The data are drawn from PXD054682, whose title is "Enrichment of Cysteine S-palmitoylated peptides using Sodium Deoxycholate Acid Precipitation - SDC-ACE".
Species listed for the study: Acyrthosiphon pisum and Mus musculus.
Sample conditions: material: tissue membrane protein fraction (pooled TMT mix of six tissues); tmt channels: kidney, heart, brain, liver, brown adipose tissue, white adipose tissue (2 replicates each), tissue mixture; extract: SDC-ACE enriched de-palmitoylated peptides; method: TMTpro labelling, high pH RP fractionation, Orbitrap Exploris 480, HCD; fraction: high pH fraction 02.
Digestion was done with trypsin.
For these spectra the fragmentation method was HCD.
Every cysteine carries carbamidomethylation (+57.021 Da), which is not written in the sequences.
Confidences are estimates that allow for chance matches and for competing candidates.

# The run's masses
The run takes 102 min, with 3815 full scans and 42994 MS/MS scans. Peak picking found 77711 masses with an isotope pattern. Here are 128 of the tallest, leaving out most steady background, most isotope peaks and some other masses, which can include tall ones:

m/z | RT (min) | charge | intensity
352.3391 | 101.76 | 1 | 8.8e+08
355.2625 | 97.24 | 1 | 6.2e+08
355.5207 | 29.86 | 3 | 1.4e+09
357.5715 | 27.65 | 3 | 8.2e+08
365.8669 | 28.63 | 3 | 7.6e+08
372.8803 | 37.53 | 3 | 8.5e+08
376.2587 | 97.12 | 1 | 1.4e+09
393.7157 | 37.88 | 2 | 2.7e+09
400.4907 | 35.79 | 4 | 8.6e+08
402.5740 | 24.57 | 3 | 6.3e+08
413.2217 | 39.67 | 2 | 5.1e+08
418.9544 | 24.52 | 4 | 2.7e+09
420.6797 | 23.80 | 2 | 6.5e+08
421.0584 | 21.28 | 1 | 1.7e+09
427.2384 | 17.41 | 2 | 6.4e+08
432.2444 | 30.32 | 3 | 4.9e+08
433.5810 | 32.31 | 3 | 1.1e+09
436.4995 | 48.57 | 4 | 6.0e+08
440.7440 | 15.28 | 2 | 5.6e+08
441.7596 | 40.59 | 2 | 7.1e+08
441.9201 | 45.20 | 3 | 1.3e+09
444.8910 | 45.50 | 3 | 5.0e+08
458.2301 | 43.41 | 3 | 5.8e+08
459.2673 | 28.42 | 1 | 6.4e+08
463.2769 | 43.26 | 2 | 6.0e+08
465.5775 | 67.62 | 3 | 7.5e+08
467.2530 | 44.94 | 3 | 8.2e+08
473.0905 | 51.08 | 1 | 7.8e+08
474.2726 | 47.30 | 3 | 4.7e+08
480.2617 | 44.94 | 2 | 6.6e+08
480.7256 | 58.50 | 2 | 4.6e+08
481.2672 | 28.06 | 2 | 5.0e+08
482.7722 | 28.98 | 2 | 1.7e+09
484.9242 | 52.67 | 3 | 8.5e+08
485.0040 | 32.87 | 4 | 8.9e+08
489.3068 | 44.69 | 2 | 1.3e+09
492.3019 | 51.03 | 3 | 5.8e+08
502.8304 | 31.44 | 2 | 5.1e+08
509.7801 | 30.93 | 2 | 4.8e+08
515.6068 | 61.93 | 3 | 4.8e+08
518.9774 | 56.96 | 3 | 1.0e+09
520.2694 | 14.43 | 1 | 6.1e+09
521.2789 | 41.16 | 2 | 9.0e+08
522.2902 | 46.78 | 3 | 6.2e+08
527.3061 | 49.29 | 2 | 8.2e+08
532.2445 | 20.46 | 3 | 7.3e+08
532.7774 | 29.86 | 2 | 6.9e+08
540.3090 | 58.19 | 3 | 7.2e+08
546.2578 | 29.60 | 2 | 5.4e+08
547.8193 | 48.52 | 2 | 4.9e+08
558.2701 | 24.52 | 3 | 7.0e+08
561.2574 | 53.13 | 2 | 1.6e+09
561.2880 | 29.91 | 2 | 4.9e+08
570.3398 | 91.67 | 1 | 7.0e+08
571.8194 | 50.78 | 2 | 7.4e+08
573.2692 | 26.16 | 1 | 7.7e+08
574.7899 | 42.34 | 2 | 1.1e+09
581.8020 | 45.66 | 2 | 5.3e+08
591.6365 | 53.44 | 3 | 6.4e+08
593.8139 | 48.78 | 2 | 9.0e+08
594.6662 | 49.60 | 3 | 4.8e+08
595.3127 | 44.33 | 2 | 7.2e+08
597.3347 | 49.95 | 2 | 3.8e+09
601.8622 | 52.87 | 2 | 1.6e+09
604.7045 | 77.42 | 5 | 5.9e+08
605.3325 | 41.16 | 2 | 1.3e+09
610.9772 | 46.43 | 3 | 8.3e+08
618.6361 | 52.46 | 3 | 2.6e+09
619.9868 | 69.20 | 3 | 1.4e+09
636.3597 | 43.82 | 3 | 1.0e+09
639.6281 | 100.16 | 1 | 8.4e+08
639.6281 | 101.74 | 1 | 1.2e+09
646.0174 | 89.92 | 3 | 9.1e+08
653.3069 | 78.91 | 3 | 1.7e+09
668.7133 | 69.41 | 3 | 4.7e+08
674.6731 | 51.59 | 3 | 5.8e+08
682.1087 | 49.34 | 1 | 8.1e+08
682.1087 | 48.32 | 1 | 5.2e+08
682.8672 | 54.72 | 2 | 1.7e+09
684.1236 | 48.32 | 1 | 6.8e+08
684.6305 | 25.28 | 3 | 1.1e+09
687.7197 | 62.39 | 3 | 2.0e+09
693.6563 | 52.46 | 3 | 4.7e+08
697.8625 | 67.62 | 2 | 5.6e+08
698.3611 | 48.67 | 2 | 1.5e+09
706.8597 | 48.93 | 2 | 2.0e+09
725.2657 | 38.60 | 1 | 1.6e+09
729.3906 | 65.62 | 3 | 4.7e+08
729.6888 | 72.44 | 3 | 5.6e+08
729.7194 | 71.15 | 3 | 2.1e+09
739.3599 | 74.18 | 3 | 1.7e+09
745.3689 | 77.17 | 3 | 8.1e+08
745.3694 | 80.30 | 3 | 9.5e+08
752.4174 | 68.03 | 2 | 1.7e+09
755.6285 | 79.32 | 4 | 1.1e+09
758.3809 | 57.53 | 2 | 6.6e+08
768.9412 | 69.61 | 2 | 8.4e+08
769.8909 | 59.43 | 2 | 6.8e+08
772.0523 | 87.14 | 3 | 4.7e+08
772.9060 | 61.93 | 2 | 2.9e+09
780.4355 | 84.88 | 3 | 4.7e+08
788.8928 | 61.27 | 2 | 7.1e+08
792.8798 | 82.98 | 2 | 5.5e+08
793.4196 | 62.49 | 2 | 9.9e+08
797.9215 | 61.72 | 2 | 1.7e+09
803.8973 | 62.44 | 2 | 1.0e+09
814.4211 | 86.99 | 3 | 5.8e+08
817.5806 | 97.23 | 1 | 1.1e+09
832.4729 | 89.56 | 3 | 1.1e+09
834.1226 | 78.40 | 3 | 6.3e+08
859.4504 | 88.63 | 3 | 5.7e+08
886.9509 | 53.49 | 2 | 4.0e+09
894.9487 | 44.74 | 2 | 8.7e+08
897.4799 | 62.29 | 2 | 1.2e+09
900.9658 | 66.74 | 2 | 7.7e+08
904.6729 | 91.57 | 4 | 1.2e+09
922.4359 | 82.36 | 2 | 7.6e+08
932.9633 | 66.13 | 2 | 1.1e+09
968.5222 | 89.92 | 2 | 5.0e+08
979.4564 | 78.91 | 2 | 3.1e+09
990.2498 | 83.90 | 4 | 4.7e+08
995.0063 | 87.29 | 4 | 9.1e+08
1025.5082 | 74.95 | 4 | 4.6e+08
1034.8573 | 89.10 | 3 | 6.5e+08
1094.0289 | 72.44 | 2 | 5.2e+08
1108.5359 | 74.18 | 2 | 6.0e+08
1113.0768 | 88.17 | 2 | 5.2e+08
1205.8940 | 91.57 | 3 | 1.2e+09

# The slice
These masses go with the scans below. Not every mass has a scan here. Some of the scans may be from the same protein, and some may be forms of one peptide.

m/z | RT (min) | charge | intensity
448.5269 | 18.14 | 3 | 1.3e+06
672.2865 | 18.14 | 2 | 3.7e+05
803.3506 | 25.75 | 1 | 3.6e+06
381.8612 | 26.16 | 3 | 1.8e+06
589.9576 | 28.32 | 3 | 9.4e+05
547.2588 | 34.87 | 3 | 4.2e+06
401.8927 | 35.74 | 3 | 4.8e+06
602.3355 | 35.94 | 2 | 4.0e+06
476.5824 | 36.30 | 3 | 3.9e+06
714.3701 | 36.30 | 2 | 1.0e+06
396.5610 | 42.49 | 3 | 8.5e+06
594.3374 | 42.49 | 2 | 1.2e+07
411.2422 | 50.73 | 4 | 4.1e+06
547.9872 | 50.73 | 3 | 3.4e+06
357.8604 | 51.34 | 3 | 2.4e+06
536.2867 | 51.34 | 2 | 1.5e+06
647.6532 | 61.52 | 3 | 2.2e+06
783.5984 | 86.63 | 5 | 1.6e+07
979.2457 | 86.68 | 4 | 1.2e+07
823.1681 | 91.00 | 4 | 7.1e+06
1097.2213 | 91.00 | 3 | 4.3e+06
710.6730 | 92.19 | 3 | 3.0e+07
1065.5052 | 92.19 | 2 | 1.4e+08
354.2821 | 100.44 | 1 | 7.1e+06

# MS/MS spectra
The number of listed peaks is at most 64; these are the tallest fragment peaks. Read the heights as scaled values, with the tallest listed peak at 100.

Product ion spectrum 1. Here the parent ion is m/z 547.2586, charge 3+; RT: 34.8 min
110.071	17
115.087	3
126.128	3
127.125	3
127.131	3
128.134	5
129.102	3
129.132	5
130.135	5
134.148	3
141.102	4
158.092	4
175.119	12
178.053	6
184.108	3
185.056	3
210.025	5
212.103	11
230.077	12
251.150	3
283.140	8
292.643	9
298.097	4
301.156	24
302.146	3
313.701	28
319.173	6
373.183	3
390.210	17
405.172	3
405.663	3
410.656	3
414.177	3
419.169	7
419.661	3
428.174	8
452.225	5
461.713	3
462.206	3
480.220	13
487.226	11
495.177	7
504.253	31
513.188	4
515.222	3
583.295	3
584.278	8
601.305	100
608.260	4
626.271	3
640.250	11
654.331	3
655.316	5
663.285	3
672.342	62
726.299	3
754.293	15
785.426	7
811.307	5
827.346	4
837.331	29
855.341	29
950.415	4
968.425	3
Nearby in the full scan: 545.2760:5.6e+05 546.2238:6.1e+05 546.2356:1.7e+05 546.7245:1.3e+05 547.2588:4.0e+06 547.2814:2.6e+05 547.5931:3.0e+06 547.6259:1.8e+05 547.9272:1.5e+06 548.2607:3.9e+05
Peak labels: [(175.119, "y1 +R"), (319.173, "y3 +GS"), (390.210, "y4 +A"), (504.253, "y5 +N"), (601.305, "y6 +P"), (301.156, "y6^2"), (672.342, "y7 +A"), (785.426, "y8 +I"), (230.077, "b2 +N[+0.9840]N"), (480.220, "b4 +IH"), (640.250, "b5 +C"), (754.293, "b6 +N"), (855.341, "b7 +T"), (428.174, "b7^2"), (968.425, "b8 +I"), (158.092, "y1-17"), (302.146, "y3-17"), (373.183, "y4-17"), (487.226, "y5-17"), (583.295, "y6-18"), (584.278, "y6-17"), (292.643, "y6-17^2"), (654.331, "y7-18"), (655.316, "y7-17"), (462.206, "b4-18"), (837.331, "b7-18"), (419.169, "b7-18^2"), (419.661, "b7-17^2"), (950.415, "b8-18"), (452.225, "a4"), (726.299, "a6"), (827.346, "a7"), (184.108, "int PN-28"), (212.103, "int PN"), (251.150, "int IH"), (283.140, "int APN"), (298.097, "int HC"), (513.188, "int HCNT"), (110.071, "Imm-H")]
First choice: N[+0.9840]NIHCNTIAPNAGSR
Reliability: 0.80
Other contenders: NN[+0.9840]IHCNTIAPNAGSR [0.20]
Too few site-determining ions to place the modification firmly.
Source protein: Peroxisomal multifunctional enzyme type 2 (Hsd17b4, P51660)

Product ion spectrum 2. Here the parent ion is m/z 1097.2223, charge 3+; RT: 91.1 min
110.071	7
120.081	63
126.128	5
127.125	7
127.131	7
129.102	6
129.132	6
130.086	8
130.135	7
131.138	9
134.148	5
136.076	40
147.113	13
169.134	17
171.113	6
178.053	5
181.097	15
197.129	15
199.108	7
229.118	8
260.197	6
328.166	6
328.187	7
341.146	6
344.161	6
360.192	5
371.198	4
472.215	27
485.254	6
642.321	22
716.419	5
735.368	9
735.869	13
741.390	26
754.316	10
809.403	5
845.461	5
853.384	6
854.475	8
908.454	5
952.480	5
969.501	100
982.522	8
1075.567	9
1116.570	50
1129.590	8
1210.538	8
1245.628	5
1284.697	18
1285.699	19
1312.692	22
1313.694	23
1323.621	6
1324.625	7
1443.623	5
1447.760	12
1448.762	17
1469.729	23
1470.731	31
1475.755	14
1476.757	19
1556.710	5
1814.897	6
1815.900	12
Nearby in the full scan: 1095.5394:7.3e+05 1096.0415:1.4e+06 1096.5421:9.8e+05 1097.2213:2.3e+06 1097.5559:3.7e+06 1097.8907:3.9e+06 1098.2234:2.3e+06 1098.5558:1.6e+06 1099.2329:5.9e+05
Peak labels: [(147.113, "y1 +K"), (260.197, "y2 +I"), (716.419, "y6"), (845.461, "y7 +E"), (982.522, "y8 +H"), (1129.590, "y9 +F"), (1469.729, "y12 +PQD"), (735.368, "y12^2"), (1814.897, "y15 +PTF"), (472.215, "b4"), (642.321, "b6 +GI"), (741.390, "b7 +V"), (371.198, "b7^2"), (854.475, "b8 +L"), (969.501, "b9 +D"), (485.254, "b9^2"), (1116.570, "b10 +F"), (1312.692, "b12 +PV"), (1475.755, "b13 +Y"), (129.102, "y1-18"), (130.086, "y1-17"), (952.480, "b9-17"), (1284.697, "a12"), (1447.760, "a13"), (169.134, "int PV-28"), (171.113, "int GI"), (181.097, "int PT-18"), (197.129, "int PV"), (199.108, "int PT"), (229.118, "int LD"), (328.187, "int VLD"), (341.146, "int PQD"), (360.192, "int PVY"), (754.316, "int PQDFHE"), (110.071, "Imm-H"), (120.081, "Imm-F"), (136.076, "Imm-Y"), (735.869, "y12^2 13C"), (1285.699, "a12 13C"), (1313.694, "b12 13C"), (1448.762, "a13 13C"), (1470.731, "y12 13C"), (1476.757, "b13 13C"), (1815.900, "y15 13C")]
First choice: RAEDGIVLDFPVYPTFPQDFHEVEDLIK
Reliability: 0.99
Other contenders: none in contention
Source protein: Phenazine biosynthesis-like domain-containing protein 1 (Pbld1, Q9DCG6)

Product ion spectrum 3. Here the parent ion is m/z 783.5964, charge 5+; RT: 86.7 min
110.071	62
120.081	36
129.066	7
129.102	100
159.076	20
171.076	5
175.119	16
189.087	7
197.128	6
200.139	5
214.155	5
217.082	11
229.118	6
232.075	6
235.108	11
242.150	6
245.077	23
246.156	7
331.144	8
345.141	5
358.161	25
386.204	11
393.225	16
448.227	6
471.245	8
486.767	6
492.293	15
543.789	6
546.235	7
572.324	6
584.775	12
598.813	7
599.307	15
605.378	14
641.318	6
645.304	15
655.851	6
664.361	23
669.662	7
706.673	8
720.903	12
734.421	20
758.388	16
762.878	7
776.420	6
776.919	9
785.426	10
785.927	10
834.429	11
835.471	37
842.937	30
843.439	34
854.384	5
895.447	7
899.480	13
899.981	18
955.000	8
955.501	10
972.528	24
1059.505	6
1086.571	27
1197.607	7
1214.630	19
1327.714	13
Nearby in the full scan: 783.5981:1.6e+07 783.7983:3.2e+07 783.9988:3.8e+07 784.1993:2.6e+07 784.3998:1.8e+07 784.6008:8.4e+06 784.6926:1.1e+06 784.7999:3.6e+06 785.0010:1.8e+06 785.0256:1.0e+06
Peak labels: [(175.119, "y1 +R"), (246.156, "y2 +A"), (393.225, "y3 +F"), (492.293, "y4 +V"), (605.378, "y5 +I"), (734.421, "y6 +E"), (835.471, "y7 +T"), (972.528, "y8 +H"), (486.767, "y8^2"), (1086.571, "y9 +N"), (543.789, "y9^2"), (1214.630, "y10 +Q"), (1327.714, "y11 +L"), (664.361, "y11^2"), (720.903, "y12^2 +I"), (785.426, "y13^2 +E"), (842.937, "y14^2 +D"), (899.480, "y15^2 +I"), (386.204, "b4"), (546.235, "b5 +C"), (645.304, "b6 +V"), (758.388, "b7 +I"), (895.447, "b8 +H"), (448.227, "b8^2"), (584.775, "b11^2 +GTD"), (641.318, "b12^2 +L"), (762.878, "b14^2 +KD"), (955.501, "y8-17"), (1197.607, "y10-17"), (598.813, "y10-18^2"), (599.307, "y10-17^2"), (655.851, "y11-17^2"), (776.420, "y13-18^2"), (834.429, "y14-17^2"), (955.000, "y16-17^2"), (159.076, "a2"), (171.076, "int TS-18"), (189.087, "int TS"), (200.139, "int AK"), (214.155, "int QI-28"), (217.082, "int TD"), (229.118, "int DL"), (232.075, "int AC"), (242.150, "int QI"), (245.077, "int DE"), (331.144, "int ACV"), (345.141, "int SEQ"), (358.161, "int IDE"), (471.245, "int IDEI"), (110.071, "Imm-H"), (120.081, "Imm-F"), (776.919, "y13-18^2 13C"), (785.927, "y13^2 13C"), (843.439, "y14^2 13C"), (899.981, "y15^2 13C")]
First choice: DAKACVIHGTDLKDFTSEQIDEILQNHTEIVFAR
Reliability: 0.99
Other contenders: none in contention
Source protein: Sodium/potassium-transporting ATPase subunit alpha-3 (Atp1a3, Q6PIC6)

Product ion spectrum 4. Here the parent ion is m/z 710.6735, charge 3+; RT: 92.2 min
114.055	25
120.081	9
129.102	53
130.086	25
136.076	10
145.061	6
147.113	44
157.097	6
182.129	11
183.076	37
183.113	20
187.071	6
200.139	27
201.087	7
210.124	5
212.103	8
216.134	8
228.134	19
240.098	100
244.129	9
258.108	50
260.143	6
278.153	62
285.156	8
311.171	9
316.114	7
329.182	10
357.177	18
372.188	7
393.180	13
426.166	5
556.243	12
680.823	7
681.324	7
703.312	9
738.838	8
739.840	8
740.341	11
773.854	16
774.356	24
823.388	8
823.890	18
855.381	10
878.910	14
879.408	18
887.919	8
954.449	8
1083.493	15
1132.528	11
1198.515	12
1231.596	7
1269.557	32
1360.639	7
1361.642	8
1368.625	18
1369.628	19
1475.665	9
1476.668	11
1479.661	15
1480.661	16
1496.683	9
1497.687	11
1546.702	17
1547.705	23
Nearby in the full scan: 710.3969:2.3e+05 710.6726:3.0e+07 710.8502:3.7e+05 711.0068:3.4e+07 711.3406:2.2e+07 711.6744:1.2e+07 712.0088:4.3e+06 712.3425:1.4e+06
Peak labels: [(147.113, "y1 +K"), (278.153, "y2 +M"), (393.180, "y3 +D"), (556.243, "y4 +Y"), (703.312, "y5 +F"), (1132.528, "y8 +CRI"), (1231.596, "y9 +V"), (1360.639, "y10 +E"), (680.823, "y10^2"), (1475.665, "y11 +D"), (1546.702, "y12 +A"), (773.854, "y12^2"), (823.388, "y13^2 +V"), (114.055, "b1 +[+42.0106]-A"), (201.087, "b2 +S"), (258.108, "b3 +G"), (357.177, "b4 +V"), (129.102, "y1-18"), (130.086, "y1-17"), (260.143, "y2-18"), (878.910, "y14-17^2"), (183.076, "b2-18"), (240.098, "b3-18"), (329.182, "a4"), (145.061, "int SG"), (157.097, "int GV"), (187.071, "int AD"), (200.139, "int VQ-28"), (228.134, "int VQ"), (244.129, "int SGV"), (285.156, "int GVQ"), (316.114, "int ADE"), (372.188, "int SGVQ"), (426.166, "int FYD"), (120.081, "Imm-F"), (136.076, "Imm-Y"), (681.324, "y10^2 13C"), (774.356, "y12^2 13C"), (879.408, "y14-17^2 13C"), (1361.642, "y10 13C"), (1476.668, "y11 13C"), (1547.705, "y12 13C")]
First choice: [+42.0106]-ASGVQVADEVCRIFYDMK
Reliability: 0.99
Other contenders: none in contention
Source protein: Destrin (Dstn, Q9R0P5)

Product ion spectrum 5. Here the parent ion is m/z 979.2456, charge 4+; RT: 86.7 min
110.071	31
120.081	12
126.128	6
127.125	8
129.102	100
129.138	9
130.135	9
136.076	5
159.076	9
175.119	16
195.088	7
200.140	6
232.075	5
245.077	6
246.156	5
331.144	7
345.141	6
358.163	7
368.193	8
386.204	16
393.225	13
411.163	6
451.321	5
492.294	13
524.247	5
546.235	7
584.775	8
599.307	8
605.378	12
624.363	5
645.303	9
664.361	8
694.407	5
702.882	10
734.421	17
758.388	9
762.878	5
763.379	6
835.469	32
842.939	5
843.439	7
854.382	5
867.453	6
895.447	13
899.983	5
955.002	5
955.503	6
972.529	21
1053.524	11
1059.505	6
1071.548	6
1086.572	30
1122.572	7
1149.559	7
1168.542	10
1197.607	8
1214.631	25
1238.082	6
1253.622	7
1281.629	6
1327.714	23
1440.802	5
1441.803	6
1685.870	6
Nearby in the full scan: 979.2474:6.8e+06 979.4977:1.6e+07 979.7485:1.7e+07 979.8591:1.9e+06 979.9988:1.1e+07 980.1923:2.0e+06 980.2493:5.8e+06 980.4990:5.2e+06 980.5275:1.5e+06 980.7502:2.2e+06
The same neutral mass as scan 3, in a different charge state and at about the same time. The peaks in common include that scan's y6, y7, y8, y9, y10, y11, y11^2 and y14^2.
Peak labels: [(175.119, "y1 +R"), (246.156, "y2 +A"), (393.225, "y3 +F"), (492.294, "y4 +V"), (605.378, "y5 +I"), (734.421, "y6 +E"), (835.469, "y7 +T"), (972.529, "y8 +H"), (1086.572, "y9 +N"), (1214.631, "y10 +Q"), (1327.714, "y11 +L"), (664.361, "y11^2"), (1440.802, "y12 +I"), (842.939, "y14^2 +DE"), (1071.548, "y18^2"), (386.204, "b4"), (546.235, "b5 +C"), (645.303, "b6 +V"), (758.388, "b7 +I"), (895.447, "b8 +H"), (1053.524, "b10 +GT"), (1168.542, "b11 +D"), (584.775, "b11^2"), (1281.629, "b12 +L"), (762.878, "b14^2 +KD"), (955.503, "y8-17"), (1197.607, "y10-17"), (599.307, "y10-17^2"), (955.002, "y16-17^2"), (368.193, "b4-18"), (159.076, "a2"), (867.453, "a8"), (195.088, "int HG"), (200.140, "int AK"), (232.075, "int AC"), (245.077, "int DE"), (331.144, "int ACV"), (345.141, "int SEQ"), (358.163, "int IDE"), (411.163, "int HGTD"), (110.071, "Imm-H"), (120.081, "Imm-F"), (763.379, "b14^2 13C"), (843.439, "y14^2 13C"), (1441.803, "y12 13C")]
First choice: DAKACVIHGTDLKDFTSEQIDEILQNHTEIVFAR
Reliability: 0.99
Other contenders: none in contention
Source protein: Sodium/potassium-transporting ATPase subunit alpha-3 (Atp1a3, Q6PIC6)

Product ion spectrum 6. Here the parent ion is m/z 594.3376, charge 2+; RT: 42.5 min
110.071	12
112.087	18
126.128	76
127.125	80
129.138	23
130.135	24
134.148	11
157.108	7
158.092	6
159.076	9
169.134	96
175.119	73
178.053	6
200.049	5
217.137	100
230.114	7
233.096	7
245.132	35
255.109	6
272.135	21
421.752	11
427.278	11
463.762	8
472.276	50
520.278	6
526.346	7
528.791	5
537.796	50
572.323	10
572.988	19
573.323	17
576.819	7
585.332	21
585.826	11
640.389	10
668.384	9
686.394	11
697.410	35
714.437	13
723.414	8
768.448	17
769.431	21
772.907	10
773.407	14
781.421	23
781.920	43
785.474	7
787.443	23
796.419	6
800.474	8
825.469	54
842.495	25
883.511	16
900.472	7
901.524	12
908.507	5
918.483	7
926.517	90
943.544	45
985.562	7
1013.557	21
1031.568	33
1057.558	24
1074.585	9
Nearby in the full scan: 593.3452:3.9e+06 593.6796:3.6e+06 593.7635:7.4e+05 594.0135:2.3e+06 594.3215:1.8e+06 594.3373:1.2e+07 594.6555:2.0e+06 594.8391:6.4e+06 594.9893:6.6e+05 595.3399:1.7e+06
Peak labels: [(175.119, "y1 +R"), (714.437, "y6"), (785.474, "y7 +A"), (842.495, "y8 +G"), (421.752, "y8^2"), (943.544, "y9 +T"), (472.276, "y9^2"), (1074.585, "y10 +M"), (537.796, "y10^2"), (245.132, "b2 +LM"), (1013.557, "b10"), (157.108, "y1-18"), (158.092, "y1-17"), (427.278, "y3-17"), (526.346, "y4-17"), (640.389, "y5-17"), (697.410, "y6-17"), (768.448, "y7-17"), (825.469, "y8-17"), (926.517, "y9-17"), (463.762, "y9-17^2"), (1057.558, "y10-17"), (528.791, "y10-18^2"), (217.137, "a2"), (985.562, "a10"), (585.332, "p-18^2"), (585.826, "p-17^2"), (159.076, "int TG"), (230.114, "int TGA"), (233.096, "int MT"), (112.087, "Imm-R-17")]
First choice: LMTGAGNVLRR
Reliability: 0.99
Other contenders: none in contention
Source protein: Sodium/calcium exchanger 2 (Slc8a2, Q8K596)

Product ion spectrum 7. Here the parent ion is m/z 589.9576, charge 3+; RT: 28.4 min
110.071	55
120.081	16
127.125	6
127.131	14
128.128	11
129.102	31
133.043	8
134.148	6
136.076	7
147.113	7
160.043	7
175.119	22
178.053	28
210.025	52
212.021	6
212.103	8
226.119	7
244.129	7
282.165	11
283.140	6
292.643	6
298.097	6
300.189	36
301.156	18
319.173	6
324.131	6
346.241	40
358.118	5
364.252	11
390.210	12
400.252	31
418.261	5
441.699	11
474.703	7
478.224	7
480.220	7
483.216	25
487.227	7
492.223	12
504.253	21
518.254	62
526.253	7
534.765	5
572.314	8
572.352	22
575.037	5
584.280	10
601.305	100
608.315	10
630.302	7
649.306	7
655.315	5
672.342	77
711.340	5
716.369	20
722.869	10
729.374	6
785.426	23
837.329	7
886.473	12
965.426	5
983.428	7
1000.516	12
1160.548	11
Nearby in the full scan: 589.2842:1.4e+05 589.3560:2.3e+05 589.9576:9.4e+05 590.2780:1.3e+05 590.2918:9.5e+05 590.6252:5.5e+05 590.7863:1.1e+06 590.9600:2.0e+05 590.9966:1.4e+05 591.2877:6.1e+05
Peak labels: [(175.119, "y1 +R"), (319.173, "y3 +GS"), (390.210, "y4 +A"), (504.253, "y5 +N"), (601.305, "y6 +P"), (301.156, "y6^2"), (672.342, "y7 +A"), (785.426, "y8 +I"), (886.473, "y9 +T"), (1000.516, "y10 +N"), (1160.548, "y11 +C"), (649.306, "y12^2 +H"), (244.129, "b2 +KN[+0.9840]"), (608.315, "b5 +NIH"), (441.699, "b7^2 +CN"), (983.428, "b8 +T"), (492.223, "b8^2"), (584.280, "b10^2 +IA"), (487.227, "y5-17"), (292.643, "y6-17^2"), (655.315, "y7-17"), (226.119, "b2-18"), (965.426, "b8-18"), (483.216, "b8-18^2"), (212.103, "int PN"), (283.140, "int APN"), (298.097, "int HC"), (480.220, "int N[+0.9840]NIH"), (110.071, "Imm-H"), (133.043, "Imm-C(cam)")]
First choice: KN[+0.9840]NIHCNTIAPNAGSR
Reliability: 0.70
Other contenders: KNN[+0.9840]IHCNTIAPNAGSR [0.25]
Too few site-determining ions to place the modification firmly.
Source protein: Peroxisomal multifunctional enzyme type 2 (Hsd17b4, P51660)

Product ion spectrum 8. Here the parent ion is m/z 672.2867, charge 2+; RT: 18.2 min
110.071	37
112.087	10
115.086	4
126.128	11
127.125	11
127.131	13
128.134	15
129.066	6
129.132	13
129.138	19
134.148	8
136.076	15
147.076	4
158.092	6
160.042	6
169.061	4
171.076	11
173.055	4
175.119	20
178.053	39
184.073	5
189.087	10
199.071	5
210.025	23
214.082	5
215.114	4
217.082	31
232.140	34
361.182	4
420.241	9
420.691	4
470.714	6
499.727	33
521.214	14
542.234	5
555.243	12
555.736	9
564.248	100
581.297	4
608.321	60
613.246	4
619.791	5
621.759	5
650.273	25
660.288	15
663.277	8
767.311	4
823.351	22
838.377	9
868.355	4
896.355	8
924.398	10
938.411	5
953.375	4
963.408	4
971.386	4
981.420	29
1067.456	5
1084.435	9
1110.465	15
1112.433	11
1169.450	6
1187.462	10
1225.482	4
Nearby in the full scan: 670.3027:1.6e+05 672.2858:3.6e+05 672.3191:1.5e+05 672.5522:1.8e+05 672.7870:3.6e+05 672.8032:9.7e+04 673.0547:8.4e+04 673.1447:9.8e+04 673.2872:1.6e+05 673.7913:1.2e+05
Peak labels: [(175.119, "y1 +R"), (232.140, "y2 +G"), (361.182, "y3 +E"), (521.214, "y4 +C"), (420.691, "y6^2 +YR"), (499.727, "y8^2 +GT"), (564.248, "y9^2 +E"), (621.759, "y10^2 +D"), (217.082, "b2 +TD"), (823.351, "b7"), (1112.433, "b9 +CE"), (1169.450, "b10 +G"), (158.092, "y1-17"), (215.114, "y2-17"), (660.288, "y5-17"), (924.398, "y7-17"), (981.420, "y8-17"), (1110.465, "y9-17"), (555.243, "y9-18^2"), (555.736, "y9-17^2"), (1225.482, "y10-17"), (613.246, "y10-17^2"), (199.071, "b2-18"), (189.087, "a2"), (1084.435, "a9"), (663.277, "p-18^2"), (112.087, "Imm-R-17"), (136.076, "Imm-Y")]
First choice: TDEGTYRCEGR
Reliability: 0.99
Other contenders: none in contention
Source protein: Neural cell adhesion molecule 1 (Ncam1, A0A0A6YY91)

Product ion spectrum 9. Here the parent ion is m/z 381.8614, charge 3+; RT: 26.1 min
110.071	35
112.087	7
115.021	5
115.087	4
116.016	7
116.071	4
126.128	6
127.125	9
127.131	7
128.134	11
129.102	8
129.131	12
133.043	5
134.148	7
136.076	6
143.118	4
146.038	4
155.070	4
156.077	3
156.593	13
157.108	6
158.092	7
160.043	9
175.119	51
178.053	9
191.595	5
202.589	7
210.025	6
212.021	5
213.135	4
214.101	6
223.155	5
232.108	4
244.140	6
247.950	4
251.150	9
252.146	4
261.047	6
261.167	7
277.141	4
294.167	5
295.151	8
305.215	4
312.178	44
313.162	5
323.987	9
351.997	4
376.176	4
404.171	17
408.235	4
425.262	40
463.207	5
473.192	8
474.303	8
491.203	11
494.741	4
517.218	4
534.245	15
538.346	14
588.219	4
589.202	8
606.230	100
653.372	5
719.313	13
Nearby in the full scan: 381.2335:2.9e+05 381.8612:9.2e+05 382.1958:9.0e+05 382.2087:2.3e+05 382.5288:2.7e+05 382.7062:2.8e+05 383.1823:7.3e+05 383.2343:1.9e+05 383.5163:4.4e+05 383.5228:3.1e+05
Peak labels: [(175.119, "y1 +R"), (312.178, "y2 +H"), (156.593, "y2^2"), (425.262, "y3 +L"), (213.135, "y3^2"), (538.346, "y4 +L"), (653.372, "y5 +D"), (244.140, "b2 +RS"), (404.171, "b3 +C"), (202.589, "b3^2"), (491.203, "b4 +S"), (606.230, "b5 +D"), (719.313, "b6 +L"), (157.108, "y1-18"), (158.092, "y1-17"), (294.167, "y2-18"), (295.151, "y2-17"), (408.235, "y3-17"), (261.167, "y4-17^2"), (473.192, "b4-18"), (588.219, "b5-18"), (589.202, "b5-17"), (376.176, "a3"), (463.207, "a4"), (223.155, "int LH-28"), (251.150, "int LH"), (110.071, "Imm-H"), (112.087, "Imm-R-17"), (133.043, "Imm-C(cam)")]
First choice: RSCSDLLHR
Reliability: 0.99
Other contenders: none in contention
Source protein: Integrator complex subunit 10 (Ints10, Q8K2A7)

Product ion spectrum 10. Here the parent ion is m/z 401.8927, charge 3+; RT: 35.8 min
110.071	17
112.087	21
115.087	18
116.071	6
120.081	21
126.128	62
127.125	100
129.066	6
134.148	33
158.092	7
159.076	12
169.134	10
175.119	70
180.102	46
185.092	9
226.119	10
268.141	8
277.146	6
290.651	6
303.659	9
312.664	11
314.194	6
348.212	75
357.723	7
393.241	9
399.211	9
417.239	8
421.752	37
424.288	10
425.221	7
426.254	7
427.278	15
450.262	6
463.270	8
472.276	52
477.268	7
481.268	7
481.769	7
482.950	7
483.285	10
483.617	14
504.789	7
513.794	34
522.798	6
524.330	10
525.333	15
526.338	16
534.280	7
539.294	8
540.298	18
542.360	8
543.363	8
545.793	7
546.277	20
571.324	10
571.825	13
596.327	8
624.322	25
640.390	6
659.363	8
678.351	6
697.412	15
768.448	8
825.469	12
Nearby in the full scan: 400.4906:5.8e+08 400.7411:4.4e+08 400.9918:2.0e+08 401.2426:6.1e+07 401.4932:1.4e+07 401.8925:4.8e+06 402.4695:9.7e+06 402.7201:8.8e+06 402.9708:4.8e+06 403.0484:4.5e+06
Relative to scan 6, the neutral mass is about 16.00 Da heavier. Shared peaks include that scan's y1, y8^2 and y9^2. Shifted by that mass, divided by the ion's charge: that scan's y10^2 to 545.793.
Peak labels: [(175.119, "y1 +R"), (357.723, "y6^2"), (393.241, "y7^2 +A"), (421.752, "y8^2 +G"), (472.276, "y9^2 +T"), (545.793, "y10^2 +M[+15.9949]"), (158.092, "y1-17"), (314.194, "y2-17"), (427.278, "y3-17"), (640.390, "y5-17"), (697.412, "y6-17"), (768.448, "y7-17"), (825.469, "y8-17"), (463.270, "y9-18^2"), (513.794, "y10-64^2"), (112.087, "Imm-R-17")]
First choice: LM[+15.9949]TGAGNVLRR
Reliability: 0.99
Other contenders: none in contention
Source protein: Sodium/calcium exchanger 2 (Slc8a2, Q8K596)
Probably co-isolated: RASHTAPQVLFSHR (4+, m/z 402.47): y3 399.211, y4 546.277, b6 624.322, y5 659.363

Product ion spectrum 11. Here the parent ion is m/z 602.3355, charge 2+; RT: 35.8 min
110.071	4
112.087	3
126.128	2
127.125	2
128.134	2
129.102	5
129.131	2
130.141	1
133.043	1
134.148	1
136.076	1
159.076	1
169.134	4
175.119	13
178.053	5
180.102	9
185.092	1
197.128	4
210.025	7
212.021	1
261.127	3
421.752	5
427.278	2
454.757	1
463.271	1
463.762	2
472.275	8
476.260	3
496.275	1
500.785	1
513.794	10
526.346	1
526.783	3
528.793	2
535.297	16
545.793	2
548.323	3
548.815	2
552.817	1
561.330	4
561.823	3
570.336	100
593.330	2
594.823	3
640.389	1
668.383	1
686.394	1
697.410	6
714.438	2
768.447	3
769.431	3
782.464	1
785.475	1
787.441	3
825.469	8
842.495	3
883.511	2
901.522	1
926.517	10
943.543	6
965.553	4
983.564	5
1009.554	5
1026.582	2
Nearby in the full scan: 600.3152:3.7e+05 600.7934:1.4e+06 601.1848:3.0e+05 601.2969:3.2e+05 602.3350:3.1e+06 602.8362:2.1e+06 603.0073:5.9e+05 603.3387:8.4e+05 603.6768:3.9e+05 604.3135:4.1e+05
Same neutral mass as scan 10, at another charge and at about the same time. Recurring here: scan 10's y1, y8^2, y9^2 and y10^2.
Peak labels: [(175.119, "y1 +R"), (714.438, "y6"), (785.475, "y7 +A"), (842.495, "y8 +G"), (421.752, "y8^2"), (943.543, "y9 +T"), (472.275, "y9^2"), (545.793, "y10^2 +M[+15.9949]"), (261.127, "b2 +LM[+15.9949]"), (427.278, "y3-17"), (526.346, "y4-17"), (640.389, "y5-17"), (697.410, "y6-17"), (768.447, "y7-17"), (825.469, "y8-17"), (926.517, "y9-17"), (463.271, "y9-18^2"), (463.762, "y9-17^2"), (1026.582, "y10-64"), (513.794, "y10-64^2"), (197.128, "b2-64"), (965.553, "b10-64"), (570.336, "p-64^2"), (593.330, "p-18^2"), (112.087, "Imm-R-17")]
First choice: LM[+15.9949]TGAGNVLRR
Reliability: 0.99
Other contenders: none in contention
Source protein: Sodium/calcium exchanger 2 (Slc8a2, Q8K596)

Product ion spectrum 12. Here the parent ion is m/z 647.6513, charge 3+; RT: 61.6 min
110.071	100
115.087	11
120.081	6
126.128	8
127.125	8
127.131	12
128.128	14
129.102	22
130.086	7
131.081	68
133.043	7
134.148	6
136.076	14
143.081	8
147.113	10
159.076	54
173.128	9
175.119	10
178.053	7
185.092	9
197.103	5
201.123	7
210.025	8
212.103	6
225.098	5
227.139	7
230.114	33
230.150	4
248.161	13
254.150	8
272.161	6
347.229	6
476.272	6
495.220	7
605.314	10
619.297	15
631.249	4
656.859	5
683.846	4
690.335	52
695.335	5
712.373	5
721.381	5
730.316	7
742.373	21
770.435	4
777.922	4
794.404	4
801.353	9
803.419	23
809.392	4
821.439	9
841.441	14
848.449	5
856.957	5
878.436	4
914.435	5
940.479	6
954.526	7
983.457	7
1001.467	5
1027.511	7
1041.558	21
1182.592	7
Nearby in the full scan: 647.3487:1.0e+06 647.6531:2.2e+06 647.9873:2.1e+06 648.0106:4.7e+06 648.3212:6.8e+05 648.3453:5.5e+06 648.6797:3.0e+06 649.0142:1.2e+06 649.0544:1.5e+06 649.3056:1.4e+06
Peak labels: [(175.119, "y1 +R"), (225.098, "y3^2 +CN"), (619.297, "y5 +GL"), (690.335, "y6 +A"), (803.419, "y7 +I"), (940.479, "y8 +H"), (1027.511, "y9 +S"), (631.249, "b5"), (730.316, "b6 +V"), (801.353, "b7 +A"), (914.435, "b8 +L"), (1001.467, "b9 +S"), (983.457, "b9-18"), (254.150, "int ALS-18"), (272.161, "int ALS"), (110.071, "Imm-H"), (133.043, "Imm-C(cam)")]
First choice: SSHTW[+31.9898]VALSHIAGLCNR
Reliability: 0.85
Other contenders: none in contention
Source protein: Sodium/potassium-transporting ATPase subunit alpha-3 (Atp1a3, Q6PIC6)

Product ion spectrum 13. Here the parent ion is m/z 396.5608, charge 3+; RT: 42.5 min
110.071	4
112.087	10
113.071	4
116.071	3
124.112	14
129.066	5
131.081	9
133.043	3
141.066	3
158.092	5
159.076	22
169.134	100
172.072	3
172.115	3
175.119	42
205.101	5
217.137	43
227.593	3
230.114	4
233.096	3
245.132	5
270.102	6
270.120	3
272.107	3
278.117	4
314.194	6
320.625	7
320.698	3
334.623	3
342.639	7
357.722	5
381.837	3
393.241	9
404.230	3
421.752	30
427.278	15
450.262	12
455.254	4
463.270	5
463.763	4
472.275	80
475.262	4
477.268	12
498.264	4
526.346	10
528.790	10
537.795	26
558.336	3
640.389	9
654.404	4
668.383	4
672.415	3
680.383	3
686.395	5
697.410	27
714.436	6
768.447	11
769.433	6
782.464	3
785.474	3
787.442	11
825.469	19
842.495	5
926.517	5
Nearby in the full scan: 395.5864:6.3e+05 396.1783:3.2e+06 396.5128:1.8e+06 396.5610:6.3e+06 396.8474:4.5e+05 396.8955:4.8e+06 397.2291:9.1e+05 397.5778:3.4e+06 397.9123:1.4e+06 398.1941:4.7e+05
Same neutral mass as scan 6, at another charge and at about the same time. Recurring here: that scan's b2, y1, y6, y7, y8, y8^2, y9^2 and y10^2.
Peak labels: [(175.119, "y1 +R"), (714.436, "y6"), (357.722, "y6^2"), (785.474, "y7 +A"), (393.241, "y7^2"), (842.495, "y8 +G"), (421.752, "y8^2"), (472.275, "y9^2 +T"), (537.795, "y10^2 +M"), (245.132, "b2 +LM"), (158.092, "y1-17"), (314.194, "y2-17"), (427.278, "y3-17"), (526.346, "y4-17"), (640.389, "y5-17"), (320.698, "y5-17^2"), (697.410, "y6-17"), (768.447, "y7-17"), (825.469, "y8-17"), (926.517, "y9-17"), (463.270, "y9-18^2"), (463.763, "y9-17^2"), (528.790, "y10-18^2"), (217.137, "a2"), (129.066, "int GA"), (131.081, "int TG-28"), (141.066, "int TG-18"), (159.076, "int TG"), (172.072, "int GN"), (205.101, "int MT-28"), (230.114, "int TGA"), (233.096, "int MT"), (112.087, "Imm-R-17")]
First choice: LMTGAGNVLRR
Reliability: 0.99
Other contenders: none in contention
Source protein: Sodium/calcium exchanger 2 (Slc8a2, Q8K596)

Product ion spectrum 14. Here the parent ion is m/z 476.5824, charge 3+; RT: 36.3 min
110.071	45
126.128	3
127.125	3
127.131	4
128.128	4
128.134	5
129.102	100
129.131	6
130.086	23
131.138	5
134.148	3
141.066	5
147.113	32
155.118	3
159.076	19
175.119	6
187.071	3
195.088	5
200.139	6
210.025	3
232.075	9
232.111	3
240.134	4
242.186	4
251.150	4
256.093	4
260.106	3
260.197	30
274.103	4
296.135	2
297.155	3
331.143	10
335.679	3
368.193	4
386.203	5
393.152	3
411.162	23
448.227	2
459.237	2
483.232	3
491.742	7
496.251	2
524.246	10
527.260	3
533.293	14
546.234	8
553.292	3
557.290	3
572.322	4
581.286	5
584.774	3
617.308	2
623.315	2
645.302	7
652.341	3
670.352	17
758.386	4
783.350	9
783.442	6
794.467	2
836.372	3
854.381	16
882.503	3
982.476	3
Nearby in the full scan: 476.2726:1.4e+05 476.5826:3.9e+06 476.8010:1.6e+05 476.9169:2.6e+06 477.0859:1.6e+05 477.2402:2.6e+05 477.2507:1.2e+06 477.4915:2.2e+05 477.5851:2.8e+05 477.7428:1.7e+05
Relative to scan 3, this peptide measures about 2486.22 Da lighter. Recurring here: that scan's b4, b5, b6, b7, b8^2 and b11^2.
Peak labels: [(147.113, "y1 +K"), (260.197, "y2 +L"), (533.293, "y5 +GTD"), (670.352, "y6 +H"), (335.679, "y6^2"), (783.442, "y7 +I"), (882.503, "y8 +V"), (557.290, "y10^2 +AC"), (187.071, "b2 +DA"), (386.203, "b4 +KA"), (546.234, "b5 +C"), (645.302, "b6 +V"), (758.386, "b7 +I"), (448.227, "b8^2 +H"), (527.260, "b10^2 +GT"), (584.774, "b11^2 +D"), (129.102, "y1-18"), (130.086, "y1-17"), (242.186, "y2-18"), (652.341, "y6-18"), (297.155, "b3-18"), (368.193, "b4-18"), (159.076, "a2"), (617.308, "a6"), (195.088, "int HG"), (200.139, "int AK"), (232.075, "int AC"), (232.111, "int CV-28"), (251.150, "int IH"), (256.093, "int GTD-18"), (260.106, "int CV"), (274.103, "int GTD"), (296.135, "int HGT"), (331.143, "int ACV"), (411.162, "int HGTD"), (459.237, "int KACV"), (110.071, "Imm-H")]
First choice: DAKACVIHGTDLK
Reliability: 0.99
Other contenders: none in contention
Source protein: Sodium/potassium-transporting ATPase subunit alpha-3 (Atp1a3, Q6PIC6)

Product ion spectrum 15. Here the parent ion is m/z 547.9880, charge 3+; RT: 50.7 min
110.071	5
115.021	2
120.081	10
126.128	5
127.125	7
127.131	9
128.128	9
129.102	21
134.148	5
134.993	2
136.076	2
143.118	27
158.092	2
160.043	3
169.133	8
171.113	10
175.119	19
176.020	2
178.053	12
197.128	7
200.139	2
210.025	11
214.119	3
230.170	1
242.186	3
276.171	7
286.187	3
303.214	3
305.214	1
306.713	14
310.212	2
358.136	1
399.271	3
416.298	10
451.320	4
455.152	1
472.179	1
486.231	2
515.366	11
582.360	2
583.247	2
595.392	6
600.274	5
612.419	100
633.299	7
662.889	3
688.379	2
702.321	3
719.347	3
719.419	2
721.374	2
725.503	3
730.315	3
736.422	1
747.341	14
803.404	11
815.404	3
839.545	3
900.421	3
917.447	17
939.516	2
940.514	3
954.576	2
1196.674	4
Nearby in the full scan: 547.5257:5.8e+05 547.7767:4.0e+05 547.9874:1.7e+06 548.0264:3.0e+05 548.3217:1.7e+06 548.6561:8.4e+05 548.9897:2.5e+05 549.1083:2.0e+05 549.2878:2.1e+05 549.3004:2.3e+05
Peak labels: [(175.119, "y1 +R"), (303.214, "y2 +K"), (416.298, "y3 +L"), (515.366, "y4 +V"), (612.419, "y5 +P"), (306.713, "y5^2"), (725.503, "y6 +I"), (839.545, "y7 +N"), (954.576, "y8 +D"), (1196.674, "y11 +GGQ"), (662.889, "y12^2 +K"), (736.422, "y13^2 +F"), (171.113, "b2 +AV"), (688.379, "b7"), (803.404, "b8 +D"), (917.447, "b9 +N"), (158.092, "y1-17"), (286.187, "y2-17"), (399.271, "y3-17"), (200.139, "y3-17^2"), (595.392, "y5-17"), (900.421, "b9-17"), (143.118, "a2"), (169.133, "int PV-28"), (197.128, "int PV"), (242.186, "int LK"), (276.171, "int FK"), (310.212, "int IPV"), (358.136, "int QDN"), (120.081, "Imm-F")]
First choice: AVFKGGQDNIPVLKR
Reliability: 0.99
Other contenders: none in contention
Source protein: Sodium/potassium-transporting ATPase subunit alpha-3 (Atp1a3, Q6PIC6)

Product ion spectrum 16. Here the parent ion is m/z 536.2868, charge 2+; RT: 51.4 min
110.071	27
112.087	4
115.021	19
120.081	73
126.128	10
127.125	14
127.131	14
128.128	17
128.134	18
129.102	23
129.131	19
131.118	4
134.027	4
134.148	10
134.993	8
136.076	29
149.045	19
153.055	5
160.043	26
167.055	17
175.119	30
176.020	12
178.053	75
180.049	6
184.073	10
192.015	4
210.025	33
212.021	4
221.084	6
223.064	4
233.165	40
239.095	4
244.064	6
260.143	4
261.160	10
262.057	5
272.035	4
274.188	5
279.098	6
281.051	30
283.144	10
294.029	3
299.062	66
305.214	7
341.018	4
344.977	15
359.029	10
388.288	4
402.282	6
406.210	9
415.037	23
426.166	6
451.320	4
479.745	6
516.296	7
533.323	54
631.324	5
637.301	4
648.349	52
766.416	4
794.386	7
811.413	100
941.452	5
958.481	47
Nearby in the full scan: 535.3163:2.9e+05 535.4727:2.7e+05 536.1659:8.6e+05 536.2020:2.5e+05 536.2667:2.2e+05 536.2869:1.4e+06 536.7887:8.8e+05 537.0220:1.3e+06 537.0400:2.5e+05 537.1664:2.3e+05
Peak labels: [(175.119, "y1 +R"), (274.188, "y2 +V"), (402.282, "y3 +K"), (533.323, "y4 +M"), (648.349, "y5 +D"), (811.413, "y6 +Y"), (406.210, "y6^2"), (958.481, "y7 +F"), (479.745, "y7^2"), (261.160, "b2 +IF"), (516.296, "y4-17"), (631.324, "y5-17"), (794.386, "y6-17"), (941.452, "y7-17"), (233.165, "a2"), (260.143, "int MK"), (279.098, "int YD"), (426.166, "int FYD"), (112.087, "Imm-R-17"), (120.081, "Imm-F"), (136.076, "Imm-Y")]
First choice: IFYDMKVR
Reliability: 0.99
Other contenders: none in contention
Source protein: Destrin (Dstn, Q9R0P5)

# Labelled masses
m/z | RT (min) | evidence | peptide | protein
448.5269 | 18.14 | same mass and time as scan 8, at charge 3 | TDEGTYRCEGR | Ncam1
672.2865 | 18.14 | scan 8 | TDEGTYRCEGR | Ncam1
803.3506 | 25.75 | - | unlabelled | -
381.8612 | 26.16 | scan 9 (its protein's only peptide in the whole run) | RSCSDLLHR | Ints10 (rests on one peptide)
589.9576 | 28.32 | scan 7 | KN[+0.9840]NIHCNTIAPNAGSR (site uncertain) | Hsd17b4
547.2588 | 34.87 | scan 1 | N[+0.9840]NIHCNTIAPNAGSR (site uncertain) | Hsd17b4
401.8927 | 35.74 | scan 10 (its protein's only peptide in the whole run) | LM[+15.9949]TGAGNVLRR | Slc8a2 (rests on one peptide)
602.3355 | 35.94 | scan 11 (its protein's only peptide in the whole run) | LM[+15.9949]TGAGNVLRR | Slc8a2 (rests on one peptide)
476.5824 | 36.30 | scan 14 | DAKACVIHGTDLK | Atp1a3
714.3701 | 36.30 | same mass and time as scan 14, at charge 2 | DAKACVIHGTDLK | Atp1a3
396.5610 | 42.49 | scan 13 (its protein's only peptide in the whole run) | LMTGAGNVLRR | Slc8a2 (rests on one peptide)
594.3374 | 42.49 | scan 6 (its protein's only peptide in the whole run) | LMTGAGNVLRR | Slc8a2 (rests on one peptide)
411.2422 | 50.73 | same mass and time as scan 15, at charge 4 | AVFKGGQDNIPVLKR | Atp1a3
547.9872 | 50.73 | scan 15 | AVFKGGQDNIPVLKR | Atp1a3
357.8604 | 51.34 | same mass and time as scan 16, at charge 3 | IFYDMKVR | Dstn
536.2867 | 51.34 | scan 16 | IFYDMKVR | Dstn
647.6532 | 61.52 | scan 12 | SSHTW[+31.9898]VALSHIAGLCNR | Atp1a3
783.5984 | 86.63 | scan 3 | DAKACVIHGTDLKDFTSEQIDEILQNHTEIVFAR | Atp1a3
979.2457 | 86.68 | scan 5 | DAKACVIHGTDLKDFTSEQIDEILQNHTEIVFAR | Atp1a3
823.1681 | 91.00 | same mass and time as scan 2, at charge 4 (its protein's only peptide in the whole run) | RAEDGIVLDFPVYPTFPQDFHEVEDLIK | Pbld1 (rests on one peptide)
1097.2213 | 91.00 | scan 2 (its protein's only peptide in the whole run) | RAEDGIVLDFPVYPTFPQDFHEVEDLIK | Pbld1 (rests on one peptide)
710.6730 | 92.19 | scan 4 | [+42.0106]-ASGVQVADEVCRIFYDMK | Dstn
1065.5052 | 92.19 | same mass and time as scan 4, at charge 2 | [+42.0106]-ASGVQVADEVCRIFYDMK | Dstn
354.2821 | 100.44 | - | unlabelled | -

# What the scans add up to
- Scans 1 and 7: 2 peptides of Peroxisomal multifunctional enzyme type 2 (Hsd17b4, P51660). These scans cover residues 184-199 of its 735 residues.
- Scans 3, 5, 12, 14 and 15: 4 peptides of Sodium/potassium-transporting ATPase subunit alpha-3 (Atp1a3, Q6PIC6). These scans cover residues 404-435 and 649-682 of its 1013 residues.
- Scans 4 and 16: 2 peptides of Destrin (Dstn, Q9R0P5). These scans cover residues 2-21 of its 165 residues.